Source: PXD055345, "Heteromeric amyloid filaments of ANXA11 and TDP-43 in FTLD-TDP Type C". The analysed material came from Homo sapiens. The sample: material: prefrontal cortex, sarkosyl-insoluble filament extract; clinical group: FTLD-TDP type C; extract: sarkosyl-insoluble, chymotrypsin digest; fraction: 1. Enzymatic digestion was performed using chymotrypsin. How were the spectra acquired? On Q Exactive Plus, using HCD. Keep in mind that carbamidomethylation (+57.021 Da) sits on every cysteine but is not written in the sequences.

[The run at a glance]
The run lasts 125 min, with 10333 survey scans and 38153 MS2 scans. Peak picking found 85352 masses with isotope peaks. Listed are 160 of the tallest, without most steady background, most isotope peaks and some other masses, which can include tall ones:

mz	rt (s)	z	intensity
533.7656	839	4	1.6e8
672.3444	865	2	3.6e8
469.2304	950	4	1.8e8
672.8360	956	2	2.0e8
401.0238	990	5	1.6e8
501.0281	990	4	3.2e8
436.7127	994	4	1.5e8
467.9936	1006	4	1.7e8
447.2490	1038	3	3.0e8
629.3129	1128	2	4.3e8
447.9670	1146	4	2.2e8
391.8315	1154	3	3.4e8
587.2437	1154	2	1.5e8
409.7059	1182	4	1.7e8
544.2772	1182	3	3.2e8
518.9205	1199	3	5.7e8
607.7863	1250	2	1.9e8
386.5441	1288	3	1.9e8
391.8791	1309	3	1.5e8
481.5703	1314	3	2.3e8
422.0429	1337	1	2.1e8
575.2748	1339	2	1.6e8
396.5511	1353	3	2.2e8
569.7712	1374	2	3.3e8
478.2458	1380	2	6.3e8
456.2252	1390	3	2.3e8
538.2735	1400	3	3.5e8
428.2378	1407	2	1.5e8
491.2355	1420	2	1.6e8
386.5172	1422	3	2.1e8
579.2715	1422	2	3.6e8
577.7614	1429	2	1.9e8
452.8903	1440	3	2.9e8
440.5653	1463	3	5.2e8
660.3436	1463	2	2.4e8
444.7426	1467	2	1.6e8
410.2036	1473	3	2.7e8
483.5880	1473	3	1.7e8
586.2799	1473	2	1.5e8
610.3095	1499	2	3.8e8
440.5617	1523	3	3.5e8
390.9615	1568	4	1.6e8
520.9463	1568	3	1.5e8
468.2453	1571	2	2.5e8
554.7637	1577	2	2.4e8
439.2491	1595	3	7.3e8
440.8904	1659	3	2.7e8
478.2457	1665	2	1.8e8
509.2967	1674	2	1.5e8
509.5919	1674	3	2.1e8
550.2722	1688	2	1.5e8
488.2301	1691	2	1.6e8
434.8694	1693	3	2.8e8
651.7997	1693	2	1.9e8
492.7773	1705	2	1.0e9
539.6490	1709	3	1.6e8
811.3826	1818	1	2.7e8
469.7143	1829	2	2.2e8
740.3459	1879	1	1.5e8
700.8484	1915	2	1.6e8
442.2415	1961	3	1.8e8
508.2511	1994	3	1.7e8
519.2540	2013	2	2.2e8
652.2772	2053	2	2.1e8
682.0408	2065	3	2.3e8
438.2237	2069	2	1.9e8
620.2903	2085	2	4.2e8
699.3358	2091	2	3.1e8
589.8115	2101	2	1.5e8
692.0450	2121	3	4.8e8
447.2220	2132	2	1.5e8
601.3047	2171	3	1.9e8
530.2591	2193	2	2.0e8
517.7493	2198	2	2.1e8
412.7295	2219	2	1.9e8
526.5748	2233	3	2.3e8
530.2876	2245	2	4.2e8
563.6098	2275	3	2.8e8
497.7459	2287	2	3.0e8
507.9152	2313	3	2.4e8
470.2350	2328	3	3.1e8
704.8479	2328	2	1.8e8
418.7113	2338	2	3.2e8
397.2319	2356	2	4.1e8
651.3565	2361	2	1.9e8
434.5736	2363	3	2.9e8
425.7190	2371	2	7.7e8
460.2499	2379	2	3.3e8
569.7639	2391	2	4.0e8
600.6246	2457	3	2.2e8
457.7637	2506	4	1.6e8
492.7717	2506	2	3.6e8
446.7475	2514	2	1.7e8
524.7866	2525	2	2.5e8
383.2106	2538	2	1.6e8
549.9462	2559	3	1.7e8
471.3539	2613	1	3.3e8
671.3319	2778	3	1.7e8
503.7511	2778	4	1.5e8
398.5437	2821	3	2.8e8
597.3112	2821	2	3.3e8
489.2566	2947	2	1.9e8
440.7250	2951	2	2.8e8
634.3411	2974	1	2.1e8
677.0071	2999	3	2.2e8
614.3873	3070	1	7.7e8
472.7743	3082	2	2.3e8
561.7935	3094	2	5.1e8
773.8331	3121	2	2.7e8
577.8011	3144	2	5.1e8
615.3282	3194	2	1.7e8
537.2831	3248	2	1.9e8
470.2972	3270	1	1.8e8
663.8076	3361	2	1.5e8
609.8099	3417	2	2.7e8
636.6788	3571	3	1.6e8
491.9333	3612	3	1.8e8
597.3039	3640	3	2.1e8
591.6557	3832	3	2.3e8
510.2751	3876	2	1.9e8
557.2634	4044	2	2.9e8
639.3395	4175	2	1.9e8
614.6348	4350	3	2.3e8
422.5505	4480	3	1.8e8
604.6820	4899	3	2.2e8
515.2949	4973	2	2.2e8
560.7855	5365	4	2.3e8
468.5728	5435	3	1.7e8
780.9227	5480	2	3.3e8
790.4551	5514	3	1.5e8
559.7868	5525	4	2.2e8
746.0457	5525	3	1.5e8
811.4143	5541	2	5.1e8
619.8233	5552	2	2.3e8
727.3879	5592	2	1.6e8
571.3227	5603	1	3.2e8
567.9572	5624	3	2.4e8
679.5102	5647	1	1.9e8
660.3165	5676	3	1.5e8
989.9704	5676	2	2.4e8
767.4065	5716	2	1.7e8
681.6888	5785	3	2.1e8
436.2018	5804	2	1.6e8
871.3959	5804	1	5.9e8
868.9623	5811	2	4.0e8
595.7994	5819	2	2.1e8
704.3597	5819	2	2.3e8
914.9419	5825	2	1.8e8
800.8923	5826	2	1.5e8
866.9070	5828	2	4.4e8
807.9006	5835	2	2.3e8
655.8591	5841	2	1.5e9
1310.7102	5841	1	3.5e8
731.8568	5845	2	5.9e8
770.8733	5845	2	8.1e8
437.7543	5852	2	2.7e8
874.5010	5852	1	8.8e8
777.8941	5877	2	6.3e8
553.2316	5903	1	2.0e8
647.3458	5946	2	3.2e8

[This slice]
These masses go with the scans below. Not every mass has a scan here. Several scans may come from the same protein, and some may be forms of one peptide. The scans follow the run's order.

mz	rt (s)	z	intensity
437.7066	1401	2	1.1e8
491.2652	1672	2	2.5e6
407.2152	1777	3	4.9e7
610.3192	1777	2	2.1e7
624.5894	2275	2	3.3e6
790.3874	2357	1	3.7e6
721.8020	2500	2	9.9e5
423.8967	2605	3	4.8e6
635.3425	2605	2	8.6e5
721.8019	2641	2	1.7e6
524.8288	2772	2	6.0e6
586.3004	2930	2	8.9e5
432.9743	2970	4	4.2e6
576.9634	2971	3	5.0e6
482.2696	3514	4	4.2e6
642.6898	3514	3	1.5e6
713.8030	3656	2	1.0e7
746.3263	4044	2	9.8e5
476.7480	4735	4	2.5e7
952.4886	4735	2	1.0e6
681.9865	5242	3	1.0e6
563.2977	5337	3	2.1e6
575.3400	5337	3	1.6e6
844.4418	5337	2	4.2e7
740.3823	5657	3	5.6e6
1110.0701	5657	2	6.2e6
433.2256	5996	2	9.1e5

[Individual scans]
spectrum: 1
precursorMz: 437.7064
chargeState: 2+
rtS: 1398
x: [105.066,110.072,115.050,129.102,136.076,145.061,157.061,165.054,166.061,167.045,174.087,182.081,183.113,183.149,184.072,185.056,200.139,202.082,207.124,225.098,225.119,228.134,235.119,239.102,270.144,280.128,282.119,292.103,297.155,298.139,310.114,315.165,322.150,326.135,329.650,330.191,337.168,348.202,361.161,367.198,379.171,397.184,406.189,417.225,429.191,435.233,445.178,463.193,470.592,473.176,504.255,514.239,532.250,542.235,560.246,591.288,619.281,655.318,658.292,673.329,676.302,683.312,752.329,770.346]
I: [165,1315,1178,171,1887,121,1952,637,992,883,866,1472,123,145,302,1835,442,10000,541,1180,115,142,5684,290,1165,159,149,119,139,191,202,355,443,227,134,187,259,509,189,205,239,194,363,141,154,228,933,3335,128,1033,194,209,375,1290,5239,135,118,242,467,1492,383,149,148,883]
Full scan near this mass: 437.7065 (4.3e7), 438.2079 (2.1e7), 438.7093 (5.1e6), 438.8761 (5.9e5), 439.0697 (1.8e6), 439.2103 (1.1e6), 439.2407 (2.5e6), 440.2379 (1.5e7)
Rank 1: SNLPHSGY [almost certain]
Source protein: Matrin-3 (MATR3, P43243)
Ions assigned: 202.082 b2, 235.119 int. PH, 560.246 y5, 463.193 y4, 136.076 immonium Y, 185.056 b2-NH3, 673.329 y6, 182.081 y1, 110.072 immonium H, 542.235 y5-H2O, 225.098 int. HS, 445.178 y4-H2O, 770.346 y7-NH3, 174.087 a2, 207.124 int. PH-CO, 348.202 int. LPH, 322.150 int. PHS, 200.139 int. NL-CO, 676.302 b7-NH3, 532.250 b5-NH3, 315.165 b3, 184.072 b2-H2O, 239.102 y2, 337.168 y6^2, 655.318 y6-H2O, 379.171 int. PHSG, 435.233 int. LPHS, 326.135 y3, 298.139 b3-NH3, 429.191 parent-NH3^2, 282.119 int. HSG, 228.134 int. NL, 297.155 b3-H2O, 145.061 int. SG, 619.281 b6-NH3

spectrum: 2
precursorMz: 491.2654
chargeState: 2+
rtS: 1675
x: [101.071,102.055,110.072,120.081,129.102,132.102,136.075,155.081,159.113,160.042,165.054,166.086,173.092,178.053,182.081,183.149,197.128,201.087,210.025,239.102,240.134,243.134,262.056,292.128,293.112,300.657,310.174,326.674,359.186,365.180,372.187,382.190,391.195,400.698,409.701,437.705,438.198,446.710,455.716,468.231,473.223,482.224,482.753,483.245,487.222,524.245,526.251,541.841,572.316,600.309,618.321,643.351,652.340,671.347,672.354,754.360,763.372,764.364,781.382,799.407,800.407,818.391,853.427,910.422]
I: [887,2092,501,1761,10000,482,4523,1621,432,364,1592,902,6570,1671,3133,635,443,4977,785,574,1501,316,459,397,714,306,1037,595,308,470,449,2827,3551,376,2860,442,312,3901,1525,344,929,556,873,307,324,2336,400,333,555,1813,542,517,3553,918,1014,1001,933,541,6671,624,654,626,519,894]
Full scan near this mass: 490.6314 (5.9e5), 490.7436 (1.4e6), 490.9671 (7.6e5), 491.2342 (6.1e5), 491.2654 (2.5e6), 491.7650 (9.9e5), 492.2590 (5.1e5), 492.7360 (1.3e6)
Rank 1: KVDLSEKY [highly likely]
Source protein: Matrin-3 (MATR3, P43243)
Ions assigned: 136.075 immonium Y, 182.081 y1, 102.055 immonium E, 310.174 y2, 672.354 b6, 754.360 y6, 482.753 parent-NH3^2, 853.427 y7, 526.251 y4

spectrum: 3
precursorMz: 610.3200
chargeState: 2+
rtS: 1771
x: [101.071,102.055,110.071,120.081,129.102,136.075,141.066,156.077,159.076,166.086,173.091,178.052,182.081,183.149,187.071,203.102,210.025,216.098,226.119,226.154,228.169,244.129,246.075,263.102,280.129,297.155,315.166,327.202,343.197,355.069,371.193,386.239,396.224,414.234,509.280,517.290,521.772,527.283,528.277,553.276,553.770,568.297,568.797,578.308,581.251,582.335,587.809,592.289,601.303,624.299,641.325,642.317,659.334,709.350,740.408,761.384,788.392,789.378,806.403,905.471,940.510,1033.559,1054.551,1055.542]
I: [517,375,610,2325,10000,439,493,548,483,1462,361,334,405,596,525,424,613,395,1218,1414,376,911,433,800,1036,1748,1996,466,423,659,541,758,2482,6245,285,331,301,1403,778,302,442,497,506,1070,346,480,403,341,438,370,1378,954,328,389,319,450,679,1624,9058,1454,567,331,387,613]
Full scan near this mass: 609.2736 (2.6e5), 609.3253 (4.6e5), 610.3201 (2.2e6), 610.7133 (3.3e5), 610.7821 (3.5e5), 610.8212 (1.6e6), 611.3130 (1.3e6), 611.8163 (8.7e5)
Rank 1: ADKVPKTAENF [almost certain]
Source protein: Peptidyl-prolyl cis-trans isomerase A (PPIA, P62937)
Ions assigned: 806.403 y7, 414.234 b4, 396.224 b4-H2O, 120.081 immonium F, 315.166 b3, 297.155 b3-H2O, 789.378 y7-NH3, 166.086 y1, 905.471 y8, 226.154 int. PK, 527.283 int. PKTAE, 641.325 int. PKTAEN, 280.129 y2, 244.129 int. DK, 263.102 y2-NH3, 386.239 a4, 788.392 y7-H2O, 940.510 b9, 187.071 b2, 159.076 a2, 327.202 int. PKT, 343.197 int. DKV, 709.350 y6, 1054.551 b10, 228.169 int. KV, 102.055 immonium E, 173.091 int. TA, 581.251 y5, 517.290 y9^2, 1033.559 y9

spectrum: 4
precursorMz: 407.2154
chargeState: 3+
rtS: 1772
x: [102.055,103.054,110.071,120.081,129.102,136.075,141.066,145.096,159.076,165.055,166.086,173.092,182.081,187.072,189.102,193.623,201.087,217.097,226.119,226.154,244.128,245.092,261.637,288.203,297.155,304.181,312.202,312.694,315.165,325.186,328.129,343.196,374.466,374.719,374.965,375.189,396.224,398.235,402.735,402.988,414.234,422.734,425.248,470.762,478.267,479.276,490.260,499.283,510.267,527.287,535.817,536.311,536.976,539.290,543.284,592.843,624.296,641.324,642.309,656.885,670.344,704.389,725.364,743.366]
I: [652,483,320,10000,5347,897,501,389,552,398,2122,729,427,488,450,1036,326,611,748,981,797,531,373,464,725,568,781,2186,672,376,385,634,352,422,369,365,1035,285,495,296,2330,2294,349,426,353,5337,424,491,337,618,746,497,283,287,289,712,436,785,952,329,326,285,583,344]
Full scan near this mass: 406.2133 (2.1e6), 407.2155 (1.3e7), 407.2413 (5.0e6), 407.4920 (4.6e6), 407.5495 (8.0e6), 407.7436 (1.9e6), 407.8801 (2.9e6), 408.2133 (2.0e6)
Same neutral mass as scan 3, in a different charge state and at about the same time. The peaks in common include that scan's b2, b3, b4 and y1.
Rank 1: ADKVPKTAENF [almost certain]
Source protein: Peptidyl-prolyl cis-trans isomerase A (PPIA, P62937)
Ions assigned: 120.081 immonium F, 414.234 b4, 166.086 y1, 396.224 b4-H2O, 641.324 int. PKTAEN, 297.155 b3-H2O, 315.165 b3, 102.055 immonium E, 343.196 int. DKV, 159.076 a2, 187.072 b2, 470.762 b9^2

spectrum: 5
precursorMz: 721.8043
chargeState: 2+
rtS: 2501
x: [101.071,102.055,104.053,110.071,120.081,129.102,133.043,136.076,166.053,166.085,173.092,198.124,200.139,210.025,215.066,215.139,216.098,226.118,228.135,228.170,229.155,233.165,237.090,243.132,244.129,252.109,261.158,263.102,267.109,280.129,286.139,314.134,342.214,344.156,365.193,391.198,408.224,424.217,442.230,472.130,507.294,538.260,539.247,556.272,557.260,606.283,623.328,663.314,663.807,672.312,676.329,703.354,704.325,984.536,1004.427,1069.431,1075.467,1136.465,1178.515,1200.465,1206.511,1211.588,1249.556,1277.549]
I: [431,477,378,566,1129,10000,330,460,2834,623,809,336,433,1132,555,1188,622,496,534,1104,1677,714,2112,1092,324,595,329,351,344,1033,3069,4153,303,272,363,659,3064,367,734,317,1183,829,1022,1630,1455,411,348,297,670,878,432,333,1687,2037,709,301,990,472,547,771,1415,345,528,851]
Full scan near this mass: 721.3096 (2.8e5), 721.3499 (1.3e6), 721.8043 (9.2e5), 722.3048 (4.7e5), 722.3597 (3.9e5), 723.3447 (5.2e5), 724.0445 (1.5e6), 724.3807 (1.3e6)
Rank 1: IEMETREDAMAM(ox) [almost certain]
Source protein: Matrin-3 (MATR3, P43243)
Ions assigned: 166.053 y1, 237.090 y2, 1206.511 b10, 215.139 a2, 243.132 b2, 1075.467 b9, 1277.549 b11, 173.092 y2-CH4SO, 1200.465 y10, 1004.427 b8, 1178.515 a10, 1249.556 a11, 102.055 immonium E, 1136.465 y10-CH4SO, 104.053 immonium M, 1069.431 y9

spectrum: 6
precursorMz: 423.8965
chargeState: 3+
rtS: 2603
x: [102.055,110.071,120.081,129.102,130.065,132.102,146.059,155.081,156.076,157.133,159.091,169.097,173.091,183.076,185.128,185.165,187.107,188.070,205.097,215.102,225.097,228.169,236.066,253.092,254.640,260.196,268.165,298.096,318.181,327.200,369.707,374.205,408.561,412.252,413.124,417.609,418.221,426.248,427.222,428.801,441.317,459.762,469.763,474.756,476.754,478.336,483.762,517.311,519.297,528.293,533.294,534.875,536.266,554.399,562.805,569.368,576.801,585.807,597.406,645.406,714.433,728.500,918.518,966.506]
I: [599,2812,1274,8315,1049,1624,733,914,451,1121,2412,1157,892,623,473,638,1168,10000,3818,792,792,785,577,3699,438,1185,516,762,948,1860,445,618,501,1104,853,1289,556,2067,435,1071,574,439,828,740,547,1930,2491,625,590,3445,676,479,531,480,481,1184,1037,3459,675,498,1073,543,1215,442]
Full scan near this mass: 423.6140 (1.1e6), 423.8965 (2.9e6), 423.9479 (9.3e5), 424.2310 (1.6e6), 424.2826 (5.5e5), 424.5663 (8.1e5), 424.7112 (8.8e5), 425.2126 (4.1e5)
Rank 1: VDHCLKKALW [almost certain]
Source protein: Matrin-3 (MATR3, P43243)
Ions assigned: 205.097 y1, 585.807 y9^2, 528.293 y8^2, 110.071 immonium H, 159.091 immonium W, 918.518 y7, 187.107 a2, 576.801 y9-H2O^2, 318.181 y2, 413.124 int. DHC, 215.102 b2, 533.294 b9^2, 517.311 y4, 441.317 int. LKKA, 418.221 parent-NH3^3, 476.754 b8^2, 645.406 y5, 459.762 y7^2

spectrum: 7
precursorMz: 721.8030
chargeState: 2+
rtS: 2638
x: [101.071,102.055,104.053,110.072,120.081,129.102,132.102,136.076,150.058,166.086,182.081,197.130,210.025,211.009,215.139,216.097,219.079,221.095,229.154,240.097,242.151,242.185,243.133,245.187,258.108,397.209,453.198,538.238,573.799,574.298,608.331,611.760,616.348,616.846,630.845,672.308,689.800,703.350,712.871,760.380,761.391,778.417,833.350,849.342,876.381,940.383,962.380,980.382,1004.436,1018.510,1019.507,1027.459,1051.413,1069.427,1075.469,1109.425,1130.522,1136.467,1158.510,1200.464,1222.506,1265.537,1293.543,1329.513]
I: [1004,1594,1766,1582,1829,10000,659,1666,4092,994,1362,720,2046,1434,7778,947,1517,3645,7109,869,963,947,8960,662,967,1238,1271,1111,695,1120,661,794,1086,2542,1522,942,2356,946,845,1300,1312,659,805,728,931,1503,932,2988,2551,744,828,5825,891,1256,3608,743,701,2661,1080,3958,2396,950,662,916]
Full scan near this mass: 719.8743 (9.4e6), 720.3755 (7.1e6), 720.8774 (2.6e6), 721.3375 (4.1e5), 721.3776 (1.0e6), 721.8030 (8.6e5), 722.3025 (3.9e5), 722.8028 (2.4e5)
Same precursor as scan 5, but 2 min later. A modification may sit on another residue here, which would move the fragments between the two sites. The peaks in common include scan 5's b2, b8, b9, y9 and y10.
Rank 1: IEMETREDAM(ox)AM [almost certain]
Source protein: Matrin-3 (MATR3, P43243)
Ions assigned: 243.133 b2, 215.139 a2, 150.058 y1, 1200.464 y10, 221.095 y2, 1075.469 b9, 1136.467 y10-CH4SO, 1004.436 b8, 1222.506 b10, 689.800 parent-CH4SO^2, 104.053 immonium M, 102.055 immonium E, 940.383 y8, 1069.427 y9, 538.238 b9^2, 1158.510 b10-CH4SO, 876.381 y8-CH4SO, 1329.513 y11, 1051.413 y9-H2O, 611.760 b10^2, 1293.543 b11

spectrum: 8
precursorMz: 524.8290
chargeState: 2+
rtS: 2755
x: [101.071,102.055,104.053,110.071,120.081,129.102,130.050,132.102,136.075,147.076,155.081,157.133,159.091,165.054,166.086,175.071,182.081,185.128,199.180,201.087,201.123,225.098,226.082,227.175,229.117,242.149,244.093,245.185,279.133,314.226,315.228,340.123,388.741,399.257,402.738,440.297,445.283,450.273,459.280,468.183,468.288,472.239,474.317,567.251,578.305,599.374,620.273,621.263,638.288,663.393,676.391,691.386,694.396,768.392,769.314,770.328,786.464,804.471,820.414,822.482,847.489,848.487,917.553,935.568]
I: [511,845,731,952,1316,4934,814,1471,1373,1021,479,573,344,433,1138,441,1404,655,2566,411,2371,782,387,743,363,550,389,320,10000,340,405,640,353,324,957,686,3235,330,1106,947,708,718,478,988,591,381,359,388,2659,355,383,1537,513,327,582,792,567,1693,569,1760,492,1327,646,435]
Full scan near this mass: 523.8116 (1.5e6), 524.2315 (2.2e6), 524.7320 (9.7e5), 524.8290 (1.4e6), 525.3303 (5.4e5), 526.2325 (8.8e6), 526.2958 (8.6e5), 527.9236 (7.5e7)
Rank 1: ILKHTGPGIL [almost certain]
Source protein: Peptidyl-prolyl cis-trans isomerase A (PPIA, P62937) (or a close relative)
Ions assigned: 199.180 a2, 822.482 y8, 804.471 b8, 132.102 y1, 459.280 b9^2, 402.738 b8^2, 110.071 immonium H, 227.175 b2, 468.288 y9^2, 917.553 b9, 786.464 b8-H2O, 694.396 y7, 474.317 b4-H2O, 935.568 y9, 450.273 b9-H2O^2, 399.257 y4, 245.185 y2

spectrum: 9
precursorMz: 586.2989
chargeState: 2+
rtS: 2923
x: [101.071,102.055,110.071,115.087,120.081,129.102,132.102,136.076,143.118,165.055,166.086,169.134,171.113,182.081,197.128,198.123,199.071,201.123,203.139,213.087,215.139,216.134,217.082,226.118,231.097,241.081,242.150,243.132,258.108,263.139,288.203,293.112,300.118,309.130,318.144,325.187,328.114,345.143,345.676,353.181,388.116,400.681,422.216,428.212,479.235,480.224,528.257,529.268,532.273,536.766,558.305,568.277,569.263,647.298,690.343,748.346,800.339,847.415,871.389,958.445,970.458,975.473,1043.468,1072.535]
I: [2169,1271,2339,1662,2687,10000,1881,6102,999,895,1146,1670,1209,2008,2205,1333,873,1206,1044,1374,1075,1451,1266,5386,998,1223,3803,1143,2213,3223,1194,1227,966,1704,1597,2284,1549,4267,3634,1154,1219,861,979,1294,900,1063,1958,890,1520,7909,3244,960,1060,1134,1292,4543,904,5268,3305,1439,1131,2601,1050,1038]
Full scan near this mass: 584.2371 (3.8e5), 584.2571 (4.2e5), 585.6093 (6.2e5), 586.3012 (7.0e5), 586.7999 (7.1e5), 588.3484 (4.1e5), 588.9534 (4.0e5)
Rank 1: VPQVTDEDRL [almost certain]
Source protein: Protein EFR3 homolog A (EFR3A, Q14156)
Ions assigned: 536.766 y9^2, 847.415 y7, 748.346 y6, 975.473 y8, 325.187 b3, 197.128 b2, 101.071 immonium Q, 528.257 y9-NH3^2, 132.102 y1, 169.134 a2, 532.273 y4, 958.445 y8-NH3, 102.055 immonium E, 288.203 y2, 647.298 y5, 1072.535 y9, 479.235 y8-H2O^2

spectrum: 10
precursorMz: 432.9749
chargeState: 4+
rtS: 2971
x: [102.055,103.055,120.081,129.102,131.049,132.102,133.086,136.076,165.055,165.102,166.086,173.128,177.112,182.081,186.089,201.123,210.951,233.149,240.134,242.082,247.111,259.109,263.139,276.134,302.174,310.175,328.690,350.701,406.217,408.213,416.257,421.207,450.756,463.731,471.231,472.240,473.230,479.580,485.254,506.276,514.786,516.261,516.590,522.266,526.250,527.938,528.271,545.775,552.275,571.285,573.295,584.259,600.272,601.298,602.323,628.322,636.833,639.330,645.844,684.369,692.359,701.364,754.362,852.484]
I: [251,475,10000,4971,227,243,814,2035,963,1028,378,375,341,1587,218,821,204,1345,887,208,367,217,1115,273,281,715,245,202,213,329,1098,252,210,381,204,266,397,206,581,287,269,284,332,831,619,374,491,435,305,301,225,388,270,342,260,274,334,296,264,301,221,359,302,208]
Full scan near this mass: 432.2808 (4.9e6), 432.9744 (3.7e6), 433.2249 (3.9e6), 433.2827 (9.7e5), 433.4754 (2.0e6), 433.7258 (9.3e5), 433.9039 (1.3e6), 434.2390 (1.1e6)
Against scan 2, this peptide measures about 747.35 Da heavier. Shared peaks include that scan's y1, y2, y4 and y6.
Rank 1: FQGRCVKVDLSEKY [almost certain]
Source protein: Matrin-3 (MATR3, P43243)
Ions assigned: 120.081 immonium F, 136.076 immonium Y, 182.081 y1, 201.123 int. LS, 310.175 y2, 526.250 y4, 485.254 y12^3, 528.271 y13^3 13C, 545.775 b9^2, 473.230 int. GRCV, 173.128 int. LS-CO, 527.938 y13^3, 636.833 b11-H2O^2, 754.362 y6, 639.330 y5, 276.134 b2, 602.323 b10^2, 421.207 y3-H2O, 102.055 immonium E, 186.089 int. QG, 259.109 b2-NH3

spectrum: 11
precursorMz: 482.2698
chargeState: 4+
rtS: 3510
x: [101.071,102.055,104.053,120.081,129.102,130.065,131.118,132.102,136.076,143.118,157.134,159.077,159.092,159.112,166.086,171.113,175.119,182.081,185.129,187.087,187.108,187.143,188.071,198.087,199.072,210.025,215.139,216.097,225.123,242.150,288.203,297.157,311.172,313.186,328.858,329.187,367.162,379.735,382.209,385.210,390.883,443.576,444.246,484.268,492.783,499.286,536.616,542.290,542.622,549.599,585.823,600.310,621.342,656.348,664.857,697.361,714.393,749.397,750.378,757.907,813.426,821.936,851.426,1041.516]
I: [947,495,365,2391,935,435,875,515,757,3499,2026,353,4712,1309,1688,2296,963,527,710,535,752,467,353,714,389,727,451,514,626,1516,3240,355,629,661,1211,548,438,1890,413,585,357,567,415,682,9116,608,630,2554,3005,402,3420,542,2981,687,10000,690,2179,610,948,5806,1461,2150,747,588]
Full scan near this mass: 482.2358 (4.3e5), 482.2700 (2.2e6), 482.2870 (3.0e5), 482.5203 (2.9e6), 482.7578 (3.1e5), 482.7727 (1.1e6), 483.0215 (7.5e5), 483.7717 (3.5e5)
Rank 1: VAIQSVSAWPEKRGEIR [almost certain]
Source protein: Cytosolic non-specific dipeptidase (CNDP2, Q96KP4)
Ions assigned: 664.857 y11^2, 492.783 y8^2, 757.907 y13^2, 159.092 immonium W, 143.118 a2, 585.823 y9^2, 288.203 y2, 621.342 y10^2, 171.113 b2, 714.393 y12^2, 821.936 y14^2, 157.134 int. AI-CO, 379.735 y6^2, 242.150 int. IQ, 813.426 y14-NH3^2, 159.112 int. SV-CO, 328.858 y8^3, 175.119 y1, 101.071 immonium Q, 187.108 int. SV, 198.087 int. QS-H2O, 185.129 int. AI, 697.361 int. PEKRGE, 656.348 y11-NH3^2, 484.268 y8-NH3^2, 313.186 int. AIQ, 749.397 y13-NH3^2, 499.286 b5, 443.576 y11^3, 216.097 int. QS, 102.055 immonium E, 390.883 y9^3, 159.077 int. SA

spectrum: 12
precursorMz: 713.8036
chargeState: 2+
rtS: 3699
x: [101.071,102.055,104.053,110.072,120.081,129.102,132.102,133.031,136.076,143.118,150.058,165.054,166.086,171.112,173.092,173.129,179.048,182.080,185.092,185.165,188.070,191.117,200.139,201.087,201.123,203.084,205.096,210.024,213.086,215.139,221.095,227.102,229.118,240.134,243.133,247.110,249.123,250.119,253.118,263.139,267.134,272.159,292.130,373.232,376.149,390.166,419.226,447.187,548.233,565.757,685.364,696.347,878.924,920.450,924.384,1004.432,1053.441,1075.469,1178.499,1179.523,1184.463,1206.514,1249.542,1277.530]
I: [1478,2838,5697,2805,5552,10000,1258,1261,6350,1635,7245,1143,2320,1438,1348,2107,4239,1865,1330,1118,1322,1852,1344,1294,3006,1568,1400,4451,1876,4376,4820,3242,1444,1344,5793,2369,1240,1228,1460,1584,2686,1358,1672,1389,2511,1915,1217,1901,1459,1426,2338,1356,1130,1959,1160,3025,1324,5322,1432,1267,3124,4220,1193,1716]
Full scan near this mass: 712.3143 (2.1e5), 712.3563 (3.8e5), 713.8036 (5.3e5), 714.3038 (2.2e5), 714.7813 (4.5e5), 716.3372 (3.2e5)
Relative to scan 7, the neutral mass is about 16.00 Da lighter. Shared peaks include that scan's b2, b8, b9, y1 and y2. Moved by the same mass: that scan's b10 to 1206.514, b11 to 1277.530, y8 to 924.384, y9 to 1053.441, y10 to 1184.463.
Rank 1: IEMETREDAMAM [almost certain]
Source protein: Matrin-3 (MATR3, P43243)
Ions assigned: 150.058 y1, 243.133 b2, 104.053 immonium M, 1075.469 b9, 221.095 y2, 215.139 a2, 1206.514 b10, 1184.463 y10, 1004.432 b8, 102.055 immonium E, 1277.530 b11, 203.084 y2-H2O, 1053.441 y9, 924.384 y8

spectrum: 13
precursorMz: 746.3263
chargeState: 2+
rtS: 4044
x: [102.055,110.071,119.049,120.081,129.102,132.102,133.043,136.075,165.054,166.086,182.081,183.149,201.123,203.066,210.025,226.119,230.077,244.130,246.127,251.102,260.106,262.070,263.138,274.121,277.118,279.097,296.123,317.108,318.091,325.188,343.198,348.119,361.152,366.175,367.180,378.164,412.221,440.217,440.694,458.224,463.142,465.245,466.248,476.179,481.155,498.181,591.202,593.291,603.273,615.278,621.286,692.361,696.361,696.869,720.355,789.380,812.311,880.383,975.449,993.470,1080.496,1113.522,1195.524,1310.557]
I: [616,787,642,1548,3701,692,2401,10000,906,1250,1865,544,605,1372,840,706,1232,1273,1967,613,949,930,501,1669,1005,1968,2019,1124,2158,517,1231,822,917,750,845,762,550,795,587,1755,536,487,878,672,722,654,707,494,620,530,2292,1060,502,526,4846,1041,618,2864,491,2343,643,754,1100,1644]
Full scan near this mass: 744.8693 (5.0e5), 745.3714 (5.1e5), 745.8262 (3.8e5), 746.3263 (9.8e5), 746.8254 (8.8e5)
Rank 1: KDVDYVCISDNY picked at isotope +1 [almost certain]
Source protein: Cytosolic non-specific dipeptidase (CNDP2, Q96KP4)
Ions assigned: 136.075 immonium Y, 720.355 b6, 880.383 b7, 133.043 immonium C(cam), 993.470 b8, 621.286 b5, 296.123 y2, 279.097 y2-NH3, 246.127 int. CI-CO, 182.081 y1, 458.224 b4, 274.121 int. CI, 203.066 int. SD, 244.130 b2, 230.077 int. DN, 343.198 b3, 317.108 int. SDN, 1195.524 b10, 692.361 a6, 260.106 int. VC, 361.152 int. CIS, 440.217 b4-H2O, 378.164 int. VDY, 481.155 y4-NH3, 226.119 b2-H2O, 476.179 int. CISD, 498.181 y4, 1080.496 b9, 603.273 b5-H2O, 201.123 int. IS, 440.694 b7^2, 325.188 b3-H2O, 263.138 int. YV, 593.291 a5, 975.449 b8-H2O

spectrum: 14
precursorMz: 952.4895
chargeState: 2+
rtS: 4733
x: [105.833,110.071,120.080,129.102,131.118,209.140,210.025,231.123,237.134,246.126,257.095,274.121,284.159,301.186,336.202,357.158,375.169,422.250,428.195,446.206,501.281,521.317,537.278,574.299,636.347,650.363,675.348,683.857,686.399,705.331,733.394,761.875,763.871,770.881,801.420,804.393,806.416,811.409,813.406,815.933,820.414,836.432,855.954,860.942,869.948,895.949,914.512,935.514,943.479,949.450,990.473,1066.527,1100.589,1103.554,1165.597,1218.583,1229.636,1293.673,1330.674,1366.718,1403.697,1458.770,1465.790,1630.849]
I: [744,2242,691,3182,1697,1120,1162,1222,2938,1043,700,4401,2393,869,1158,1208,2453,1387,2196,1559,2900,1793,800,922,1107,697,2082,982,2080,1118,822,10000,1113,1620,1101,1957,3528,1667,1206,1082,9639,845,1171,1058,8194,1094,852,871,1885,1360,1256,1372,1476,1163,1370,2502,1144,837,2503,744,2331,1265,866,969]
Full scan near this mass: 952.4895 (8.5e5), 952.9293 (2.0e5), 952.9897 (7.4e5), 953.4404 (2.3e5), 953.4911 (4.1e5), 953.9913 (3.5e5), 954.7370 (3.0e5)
Rank 1: ICTAKTEWLDGKHVVF [almost certain]
Source protein: Peptidyl-prolyl cis-trans isomerase A (PPIA, P62937)
Ions assigned: 761.875 b13-H2O^2, 820.414 b14^2, 869.948 b15^2, 274.121 b2, 237.134 int. HV, 501.281 y4, 1330.674 y11, 1218.583 b10, 375.169 b3, 1403.697 b12, 110.071 immonium H, 428.195 b4-H2O, 675.348 b6, 686.399 y6, 804.393 b7, 943.479 parent-H2O^2, 811.409 b14-H2O^2, 770.881 b13^2, 446.206 b4, 1100.589 y9, 422.250 int. GKHV, 1458.770 y12, 990.473 b8, 357.158 b3-H2O, 1103.554 b9, 336.202 int. HVV, 1229.636 y10, 209.140 int. HV-CO, 801.420 y7, 895.949 y15^2, 815.933 y14^2, 860.942 b15-H2O^2, 246.126 a2, 1630.849 y14, 574.299 b5, 301.186 int. TAK, 914.512 y8, 120.080 immonium F

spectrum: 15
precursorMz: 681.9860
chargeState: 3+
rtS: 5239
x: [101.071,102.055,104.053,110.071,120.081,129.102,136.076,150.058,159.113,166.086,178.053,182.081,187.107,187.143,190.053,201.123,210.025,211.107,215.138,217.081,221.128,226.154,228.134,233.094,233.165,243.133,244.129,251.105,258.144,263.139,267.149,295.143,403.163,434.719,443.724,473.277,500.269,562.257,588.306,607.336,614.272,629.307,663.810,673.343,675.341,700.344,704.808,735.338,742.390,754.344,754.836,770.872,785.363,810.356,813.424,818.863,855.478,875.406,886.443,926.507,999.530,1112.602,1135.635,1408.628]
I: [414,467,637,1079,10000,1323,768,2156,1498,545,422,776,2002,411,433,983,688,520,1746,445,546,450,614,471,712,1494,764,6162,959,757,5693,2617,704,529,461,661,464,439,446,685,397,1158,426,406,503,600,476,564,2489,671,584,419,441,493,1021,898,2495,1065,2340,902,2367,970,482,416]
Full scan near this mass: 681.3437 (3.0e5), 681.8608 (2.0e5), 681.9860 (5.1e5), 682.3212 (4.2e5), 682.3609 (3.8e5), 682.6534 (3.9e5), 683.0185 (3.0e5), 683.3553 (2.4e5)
Rank 1: FFIEVECSNKDLHSGVY [highly likely]
Source protein: Cytosolic non-specific dipeptidase (CNDP2, Q96KP4)
Ions assigned: 120.081 immonium F, 267.149 a2, 295.143 b2, 110.071 immonium H, 875.406 y15^2, 818.863 y14^2, 182.081 y1, 136.076 immonium Y, 244.129 int. SGV, 263.139 y2-H2O, 754.344 y13^2, 675.341 y6, 810.356 y14-NH3^2, 704.808 y12^2, 102.055 immonium E, 562.257 y5

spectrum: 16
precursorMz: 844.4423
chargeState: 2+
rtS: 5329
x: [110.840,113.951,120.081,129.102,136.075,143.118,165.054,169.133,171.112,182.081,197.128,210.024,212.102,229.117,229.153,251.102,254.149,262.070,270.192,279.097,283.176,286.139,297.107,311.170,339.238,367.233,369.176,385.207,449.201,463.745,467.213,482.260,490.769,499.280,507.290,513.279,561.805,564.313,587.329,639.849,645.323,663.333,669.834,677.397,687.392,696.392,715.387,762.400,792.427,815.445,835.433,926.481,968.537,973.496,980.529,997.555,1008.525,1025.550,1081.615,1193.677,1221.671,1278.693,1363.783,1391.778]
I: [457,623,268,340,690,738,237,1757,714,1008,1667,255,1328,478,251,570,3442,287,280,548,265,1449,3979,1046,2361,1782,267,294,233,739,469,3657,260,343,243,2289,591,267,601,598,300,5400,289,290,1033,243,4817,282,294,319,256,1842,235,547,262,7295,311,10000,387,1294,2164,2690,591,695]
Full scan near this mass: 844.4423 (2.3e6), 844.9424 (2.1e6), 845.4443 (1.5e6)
Rank 1: RIGPYQPNVPVGIDY [almost certain]
Source protein: Matrin-3 (MATR3, P43243)
Ions assigned: 1025.550 b9, 997.555 a9, 663.333 y6, 715.387 b6, 297.107 y2, 482.260 int. PVGID, 254.149 int. PVG, 1278.693 b12, 513.279 b9^2, 1221.671 b11, 926.481 b8, 367.233 int. PVGI, 169.133 int. VP-CO, 197.128 int. VP, 286.139 int. GID, 212.102 int. PN, 1193.677 a11, 311.170 int. PNV, 687.392 b13-H2O^2, 182.081 y1, 463.745 b8^2, 143.118 int. IG-CO, 171.112 int. IG, 1391.778 b13, 136.075 immonium Y, 587.329 b5, 639.849 b12^2, 1363.783 a13, 561.805 b10^2, 279.097 y2-H2O, 973.496 y9, 229.117 int. ID, 467.213 y4, 1008.525 b9-NH3, 645.323 y6-H2O, 385.207 int. VGID, 762.400 y7, 270.192 b2, 564.313 int. PNVPVG, 835.433 parent-H2O^2, 696.392 b13^2, 507.290 int. PNVPV, 449.201 y4-H2O

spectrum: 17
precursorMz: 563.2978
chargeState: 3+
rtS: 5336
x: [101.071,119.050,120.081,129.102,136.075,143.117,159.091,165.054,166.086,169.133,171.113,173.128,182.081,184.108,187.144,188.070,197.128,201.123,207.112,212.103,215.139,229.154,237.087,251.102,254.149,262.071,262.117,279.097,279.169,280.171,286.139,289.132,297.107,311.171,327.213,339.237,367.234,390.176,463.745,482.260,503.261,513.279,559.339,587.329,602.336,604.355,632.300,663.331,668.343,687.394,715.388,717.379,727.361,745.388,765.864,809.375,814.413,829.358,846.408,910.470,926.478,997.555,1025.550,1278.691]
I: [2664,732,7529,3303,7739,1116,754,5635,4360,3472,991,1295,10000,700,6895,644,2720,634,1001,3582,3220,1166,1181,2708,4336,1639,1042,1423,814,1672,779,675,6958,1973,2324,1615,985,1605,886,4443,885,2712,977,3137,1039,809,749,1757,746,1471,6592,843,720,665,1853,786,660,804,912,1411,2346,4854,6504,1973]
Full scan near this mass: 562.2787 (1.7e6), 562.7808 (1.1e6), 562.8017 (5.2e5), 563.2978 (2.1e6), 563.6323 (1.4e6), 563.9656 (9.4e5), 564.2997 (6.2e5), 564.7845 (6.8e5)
Same neutral mass as scan 16, at another charge and at about the same time. The peaks in common include that scan's b8, b8^2, b9, b9^2, b12, y1, y2 and y6.
Rank 1: RIGPYQPNVPVGIDY [almost certain]
Source protein: Matrin-3 (MATR3, P43243)
Ions assigned: 182.081 y1, 136.075 immonium Y, 297.107 y2, 715.388 b6, 1025.550 b9, 997.555 a9, 482.260 int. PVGID, 254.149 int. PVG, 587.329 b5, 513.279 b9^2, 101.071 immonium Q, 926.478 b8, 327.213 b3, 311.171 int. PNV, 1278.691 b12, 663.331 y6, 687.394 a6, 279.097 y2-H2O, 602.336 b11-H2O^2, 367.234 int. PVGI, 463.745 b8^2, 286.139 int. GID, 745.388 b14-NH3^2

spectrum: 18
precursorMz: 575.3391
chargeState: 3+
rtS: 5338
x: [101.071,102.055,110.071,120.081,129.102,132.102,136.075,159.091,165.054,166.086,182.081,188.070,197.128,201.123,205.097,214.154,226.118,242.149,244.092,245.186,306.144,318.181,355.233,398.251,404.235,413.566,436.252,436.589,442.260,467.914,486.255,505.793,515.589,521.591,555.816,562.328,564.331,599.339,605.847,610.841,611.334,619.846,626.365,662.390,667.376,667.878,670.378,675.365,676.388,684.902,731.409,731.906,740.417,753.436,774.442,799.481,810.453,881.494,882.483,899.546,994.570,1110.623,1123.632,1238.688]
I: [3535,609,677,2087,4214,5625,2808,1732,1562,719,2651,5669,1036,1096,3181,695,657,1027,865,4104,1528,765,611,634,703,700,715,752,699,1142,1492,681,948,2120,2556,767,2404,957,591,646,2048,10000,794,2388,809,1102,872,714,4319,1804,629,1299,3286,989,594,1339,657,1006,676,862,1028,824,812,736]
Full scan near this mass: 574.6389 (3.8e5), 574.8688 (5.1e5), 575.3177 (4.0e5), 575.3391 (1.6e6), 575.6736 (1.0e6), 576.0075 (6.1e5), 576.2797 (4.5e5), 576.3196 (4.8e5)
Rank 1: LDKELAGRVQQIQLL [almost certain]
Source protein: Golgi-associated PDZ and coiled-coil motif-containing protein (GOPC, Q9HD26)
Ions assigned: 619.846 b11^2, 132.102 y1, 676.388 b12^2, 245.186 y2, 101.071 immonium Q, 740.417 b13^2, 555.816 b10^2, 611.334 b11-NH3^2, 486.255 b4, 731.906 b13-NH3^2, 667.878 b12-NH3^2, 201.123 a2, 242.149 int. QI, 599.339 b5, 670.378 b6, 1110.623 b10, 667.376 b12-H2O^2, 1238.688 b11, 214.154 int. QI-CO, 610.841 b11-H2O^2, 398.251 int. LAGR, 731.409 b13-H2O^2, 355.233 y3-H2O, 102.055 immonium E

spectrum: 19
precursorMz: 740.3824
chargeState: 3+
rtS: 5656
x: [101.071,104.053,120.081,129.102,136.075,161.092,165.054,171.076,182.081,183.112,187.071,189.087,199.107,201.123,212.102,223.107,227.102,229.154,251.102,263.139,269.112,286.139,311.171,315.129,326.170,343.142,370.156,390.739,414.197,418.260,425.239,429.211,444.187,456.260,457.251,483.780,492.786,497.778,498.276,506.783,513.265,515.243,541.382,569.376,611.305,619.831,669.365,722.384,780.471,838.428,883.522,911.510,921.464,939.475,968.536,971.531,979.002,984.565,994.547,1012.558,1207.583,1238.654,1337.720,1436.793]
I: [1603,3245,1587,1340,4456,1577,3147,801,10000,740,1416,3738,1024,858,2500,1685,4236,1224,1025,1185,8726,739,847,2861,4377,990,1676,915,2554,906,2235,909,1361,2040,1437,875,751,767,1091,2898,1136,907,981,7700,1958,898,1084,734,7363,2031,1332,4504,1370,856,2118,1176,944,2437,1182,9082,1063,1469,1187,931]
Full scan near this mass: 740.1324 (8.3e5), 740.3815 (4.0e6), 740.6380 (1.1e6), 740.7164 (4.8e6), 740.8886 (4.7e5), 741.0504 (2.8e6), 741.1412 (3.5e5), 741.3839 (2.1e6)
Rank 1: SIRLVPNMTPEVVGEQVTSY [almost certain]
Source protein: Cytosolic non-specific dipeptidase (CNDP2, Q96KP4)
Ions assigned: 182.081 y1, 1012.558 b9, 269.112 y2, 569.376 b5, 780.471 b7, 911.510 b8, 136.075 immonium Y, 326.170 int. PEV, 227.102 int. PE, 189.087 int. TS, 104.053 immonium M, 506.783 b9^2, 315.129 int. GEQ, 414.197 int. VGEQ, 212.102 int. PN, 984.565 a9, 425.239 int. PEVV, 456.260 b8^2, 611.305 int. PEVVGE, 370.156 y3, 101.071 immonium Q, 161.092 int. TS-CO, 1238.654 b11, 187.071 int. GE, 883.522 a8, 1337.720 b12, 994.547 b9-H2O, 669.365 b12^2, 1207.583 y11, 251.102 y2-H2O, 199.107 int. TP, 343.142 int. PNM, 541.382 a5, 1436.793 b13, 390.739 b7^2, 619.831 b11^2, 201.123 b2, 311.171 int. VPN, 171.076 int. TS-H2O, 497.778 b9-H2O^2, 183.112 b2-H2O, 286.139 int. VGE

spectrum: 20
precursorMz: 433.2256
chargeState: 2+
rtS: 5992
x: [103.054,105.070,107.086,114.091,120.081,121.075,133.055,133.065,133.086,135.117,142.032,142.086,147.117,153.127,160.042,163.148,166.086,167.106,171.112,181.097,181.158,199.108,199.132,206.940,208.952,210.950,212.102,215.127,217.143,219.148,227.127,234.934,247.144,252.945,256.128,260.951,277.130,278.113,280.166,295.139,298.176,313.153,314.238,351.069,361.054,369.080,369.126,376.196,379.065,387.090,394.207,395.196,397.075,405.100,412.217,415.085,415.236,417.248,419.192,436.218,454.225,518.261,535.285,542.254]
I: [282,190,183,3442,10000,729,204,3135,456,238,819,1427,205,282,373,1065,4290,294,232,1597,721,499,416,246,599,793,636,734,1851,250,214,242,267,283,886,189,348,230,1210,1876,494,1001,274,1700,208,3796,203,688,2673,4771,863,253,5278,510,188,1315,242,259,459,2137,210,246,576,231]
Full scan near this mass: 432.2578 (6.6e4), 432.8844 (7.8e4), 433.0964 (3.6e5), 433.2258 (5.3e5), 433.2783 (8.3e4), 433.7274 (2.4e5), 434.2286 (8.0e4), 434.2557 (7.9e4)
Rank 1: (ac)-VNPTVFF [more likely than not]
Source protein: Peptidyl-prolyl cis-trans isomerase A (PPIA, P62937), if the peptide is right
Ions assigned: 120.081 immonium F, 166.086 y1, 114.091 a1, 436.218 b4-H2O, 142.086 b1, 280.166 int. PTV-H2O, 313.153 y2, 256.128 b2, 394.207 y3-H2O, 535.285 b5-H2O, 298.176 int. PTV, 454.225 b4, 412.217 y3

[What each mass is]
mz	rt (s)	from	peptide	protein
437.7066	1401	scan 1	SNLPHSGY	MATR3
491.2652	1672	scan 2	KVDLSEKY	MATR3
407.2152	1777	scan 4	ADKVPKTAENF	PPIA
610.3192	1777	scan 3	ADKVPKTAENF	PPIA
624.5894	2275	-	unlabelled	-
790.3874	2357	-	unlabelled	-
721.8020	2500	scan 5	IEMETREDAMAM(ox)	MATR3
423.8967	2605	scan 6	VDHCLKKALW	MATR3
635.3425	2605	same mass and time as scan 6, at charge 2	VDHCLKKALW	MATR3
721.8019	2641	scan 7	IEMETREDAM(ox)AM	MATR3
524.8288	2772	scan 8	ILKHTGPGIL	PPIA (or a close relative)
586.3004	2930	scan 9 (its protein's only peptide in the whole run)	VPQVTDEDRL	EFR3A (rests on one peptide)
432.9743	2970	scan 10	FQGRCVKVDLSEKY	MATR3
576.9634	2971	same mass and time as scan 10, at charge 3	FQGRCVKVDLSEKY	MATR3
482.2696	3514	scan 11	VAIQSVSAWPEKRGEIR	CNDP2
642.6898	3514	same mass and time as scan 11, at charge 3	VAIQSVSAWPEKRGEIR	CNDP2
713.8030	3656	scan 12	IEMETREDAMAM	MATR3
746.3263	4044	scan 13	KDVDYVCISDNY picked at isotope +1	CNDP2
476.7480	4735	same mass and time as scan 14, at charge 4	ICTAKTEWLDGKHVVF	PPIA
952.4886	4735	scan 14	ICTAKTEWLDGKHVVF	PPIA
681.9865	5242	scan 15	FFIEVECSNKDLHSGVY	CNDP2
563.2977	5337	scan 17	RIGPYQPNVPVGIDY	MATR3
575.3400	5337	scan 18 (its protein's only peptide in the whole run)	LDKELAGRVQQIQLL	GOPC (rests on one peptide)
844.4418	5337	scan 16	RIGPYQPNVPVGIDY	MATR3
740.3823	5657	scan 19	SIRLVPNMTPEVVGEQVTSY	CNDP2
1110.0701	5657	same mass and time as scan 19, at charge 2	SIRLVPNMTPEVVGEQVTSY	CNDP2
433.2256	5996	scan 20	(ac)-VNPTVFF (uncertain)	PPIA, if the peptide is right

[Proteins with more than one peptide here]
- Scans 1, 2, 5, 6, 7, 10, 12, 16 and 17: 6 peptides of Matrin-3 (MATR3, P43243). These scans cover residues 501-508, 537-572 and 780-794 of its 847 residues.
- Scans 3, 4, 8 and 14: 3 peptides of Peptidyl-prolyl cis-trans isomerase A (PPIA, P62937). These scans cover residues 26-36, 89-98 and 114-129 of its 165 residues. 1 of the peptides could also come from a close relative. Scan 20 may belong here too.
- Scans 11, 13, 15 and 19: 4 peptides of Cytosolic non-specific dipeptidase (CNDP2, Q96KP4). These scans cover residues 26-42, 186-197, 216-232 and 341-360 of its 475 residues.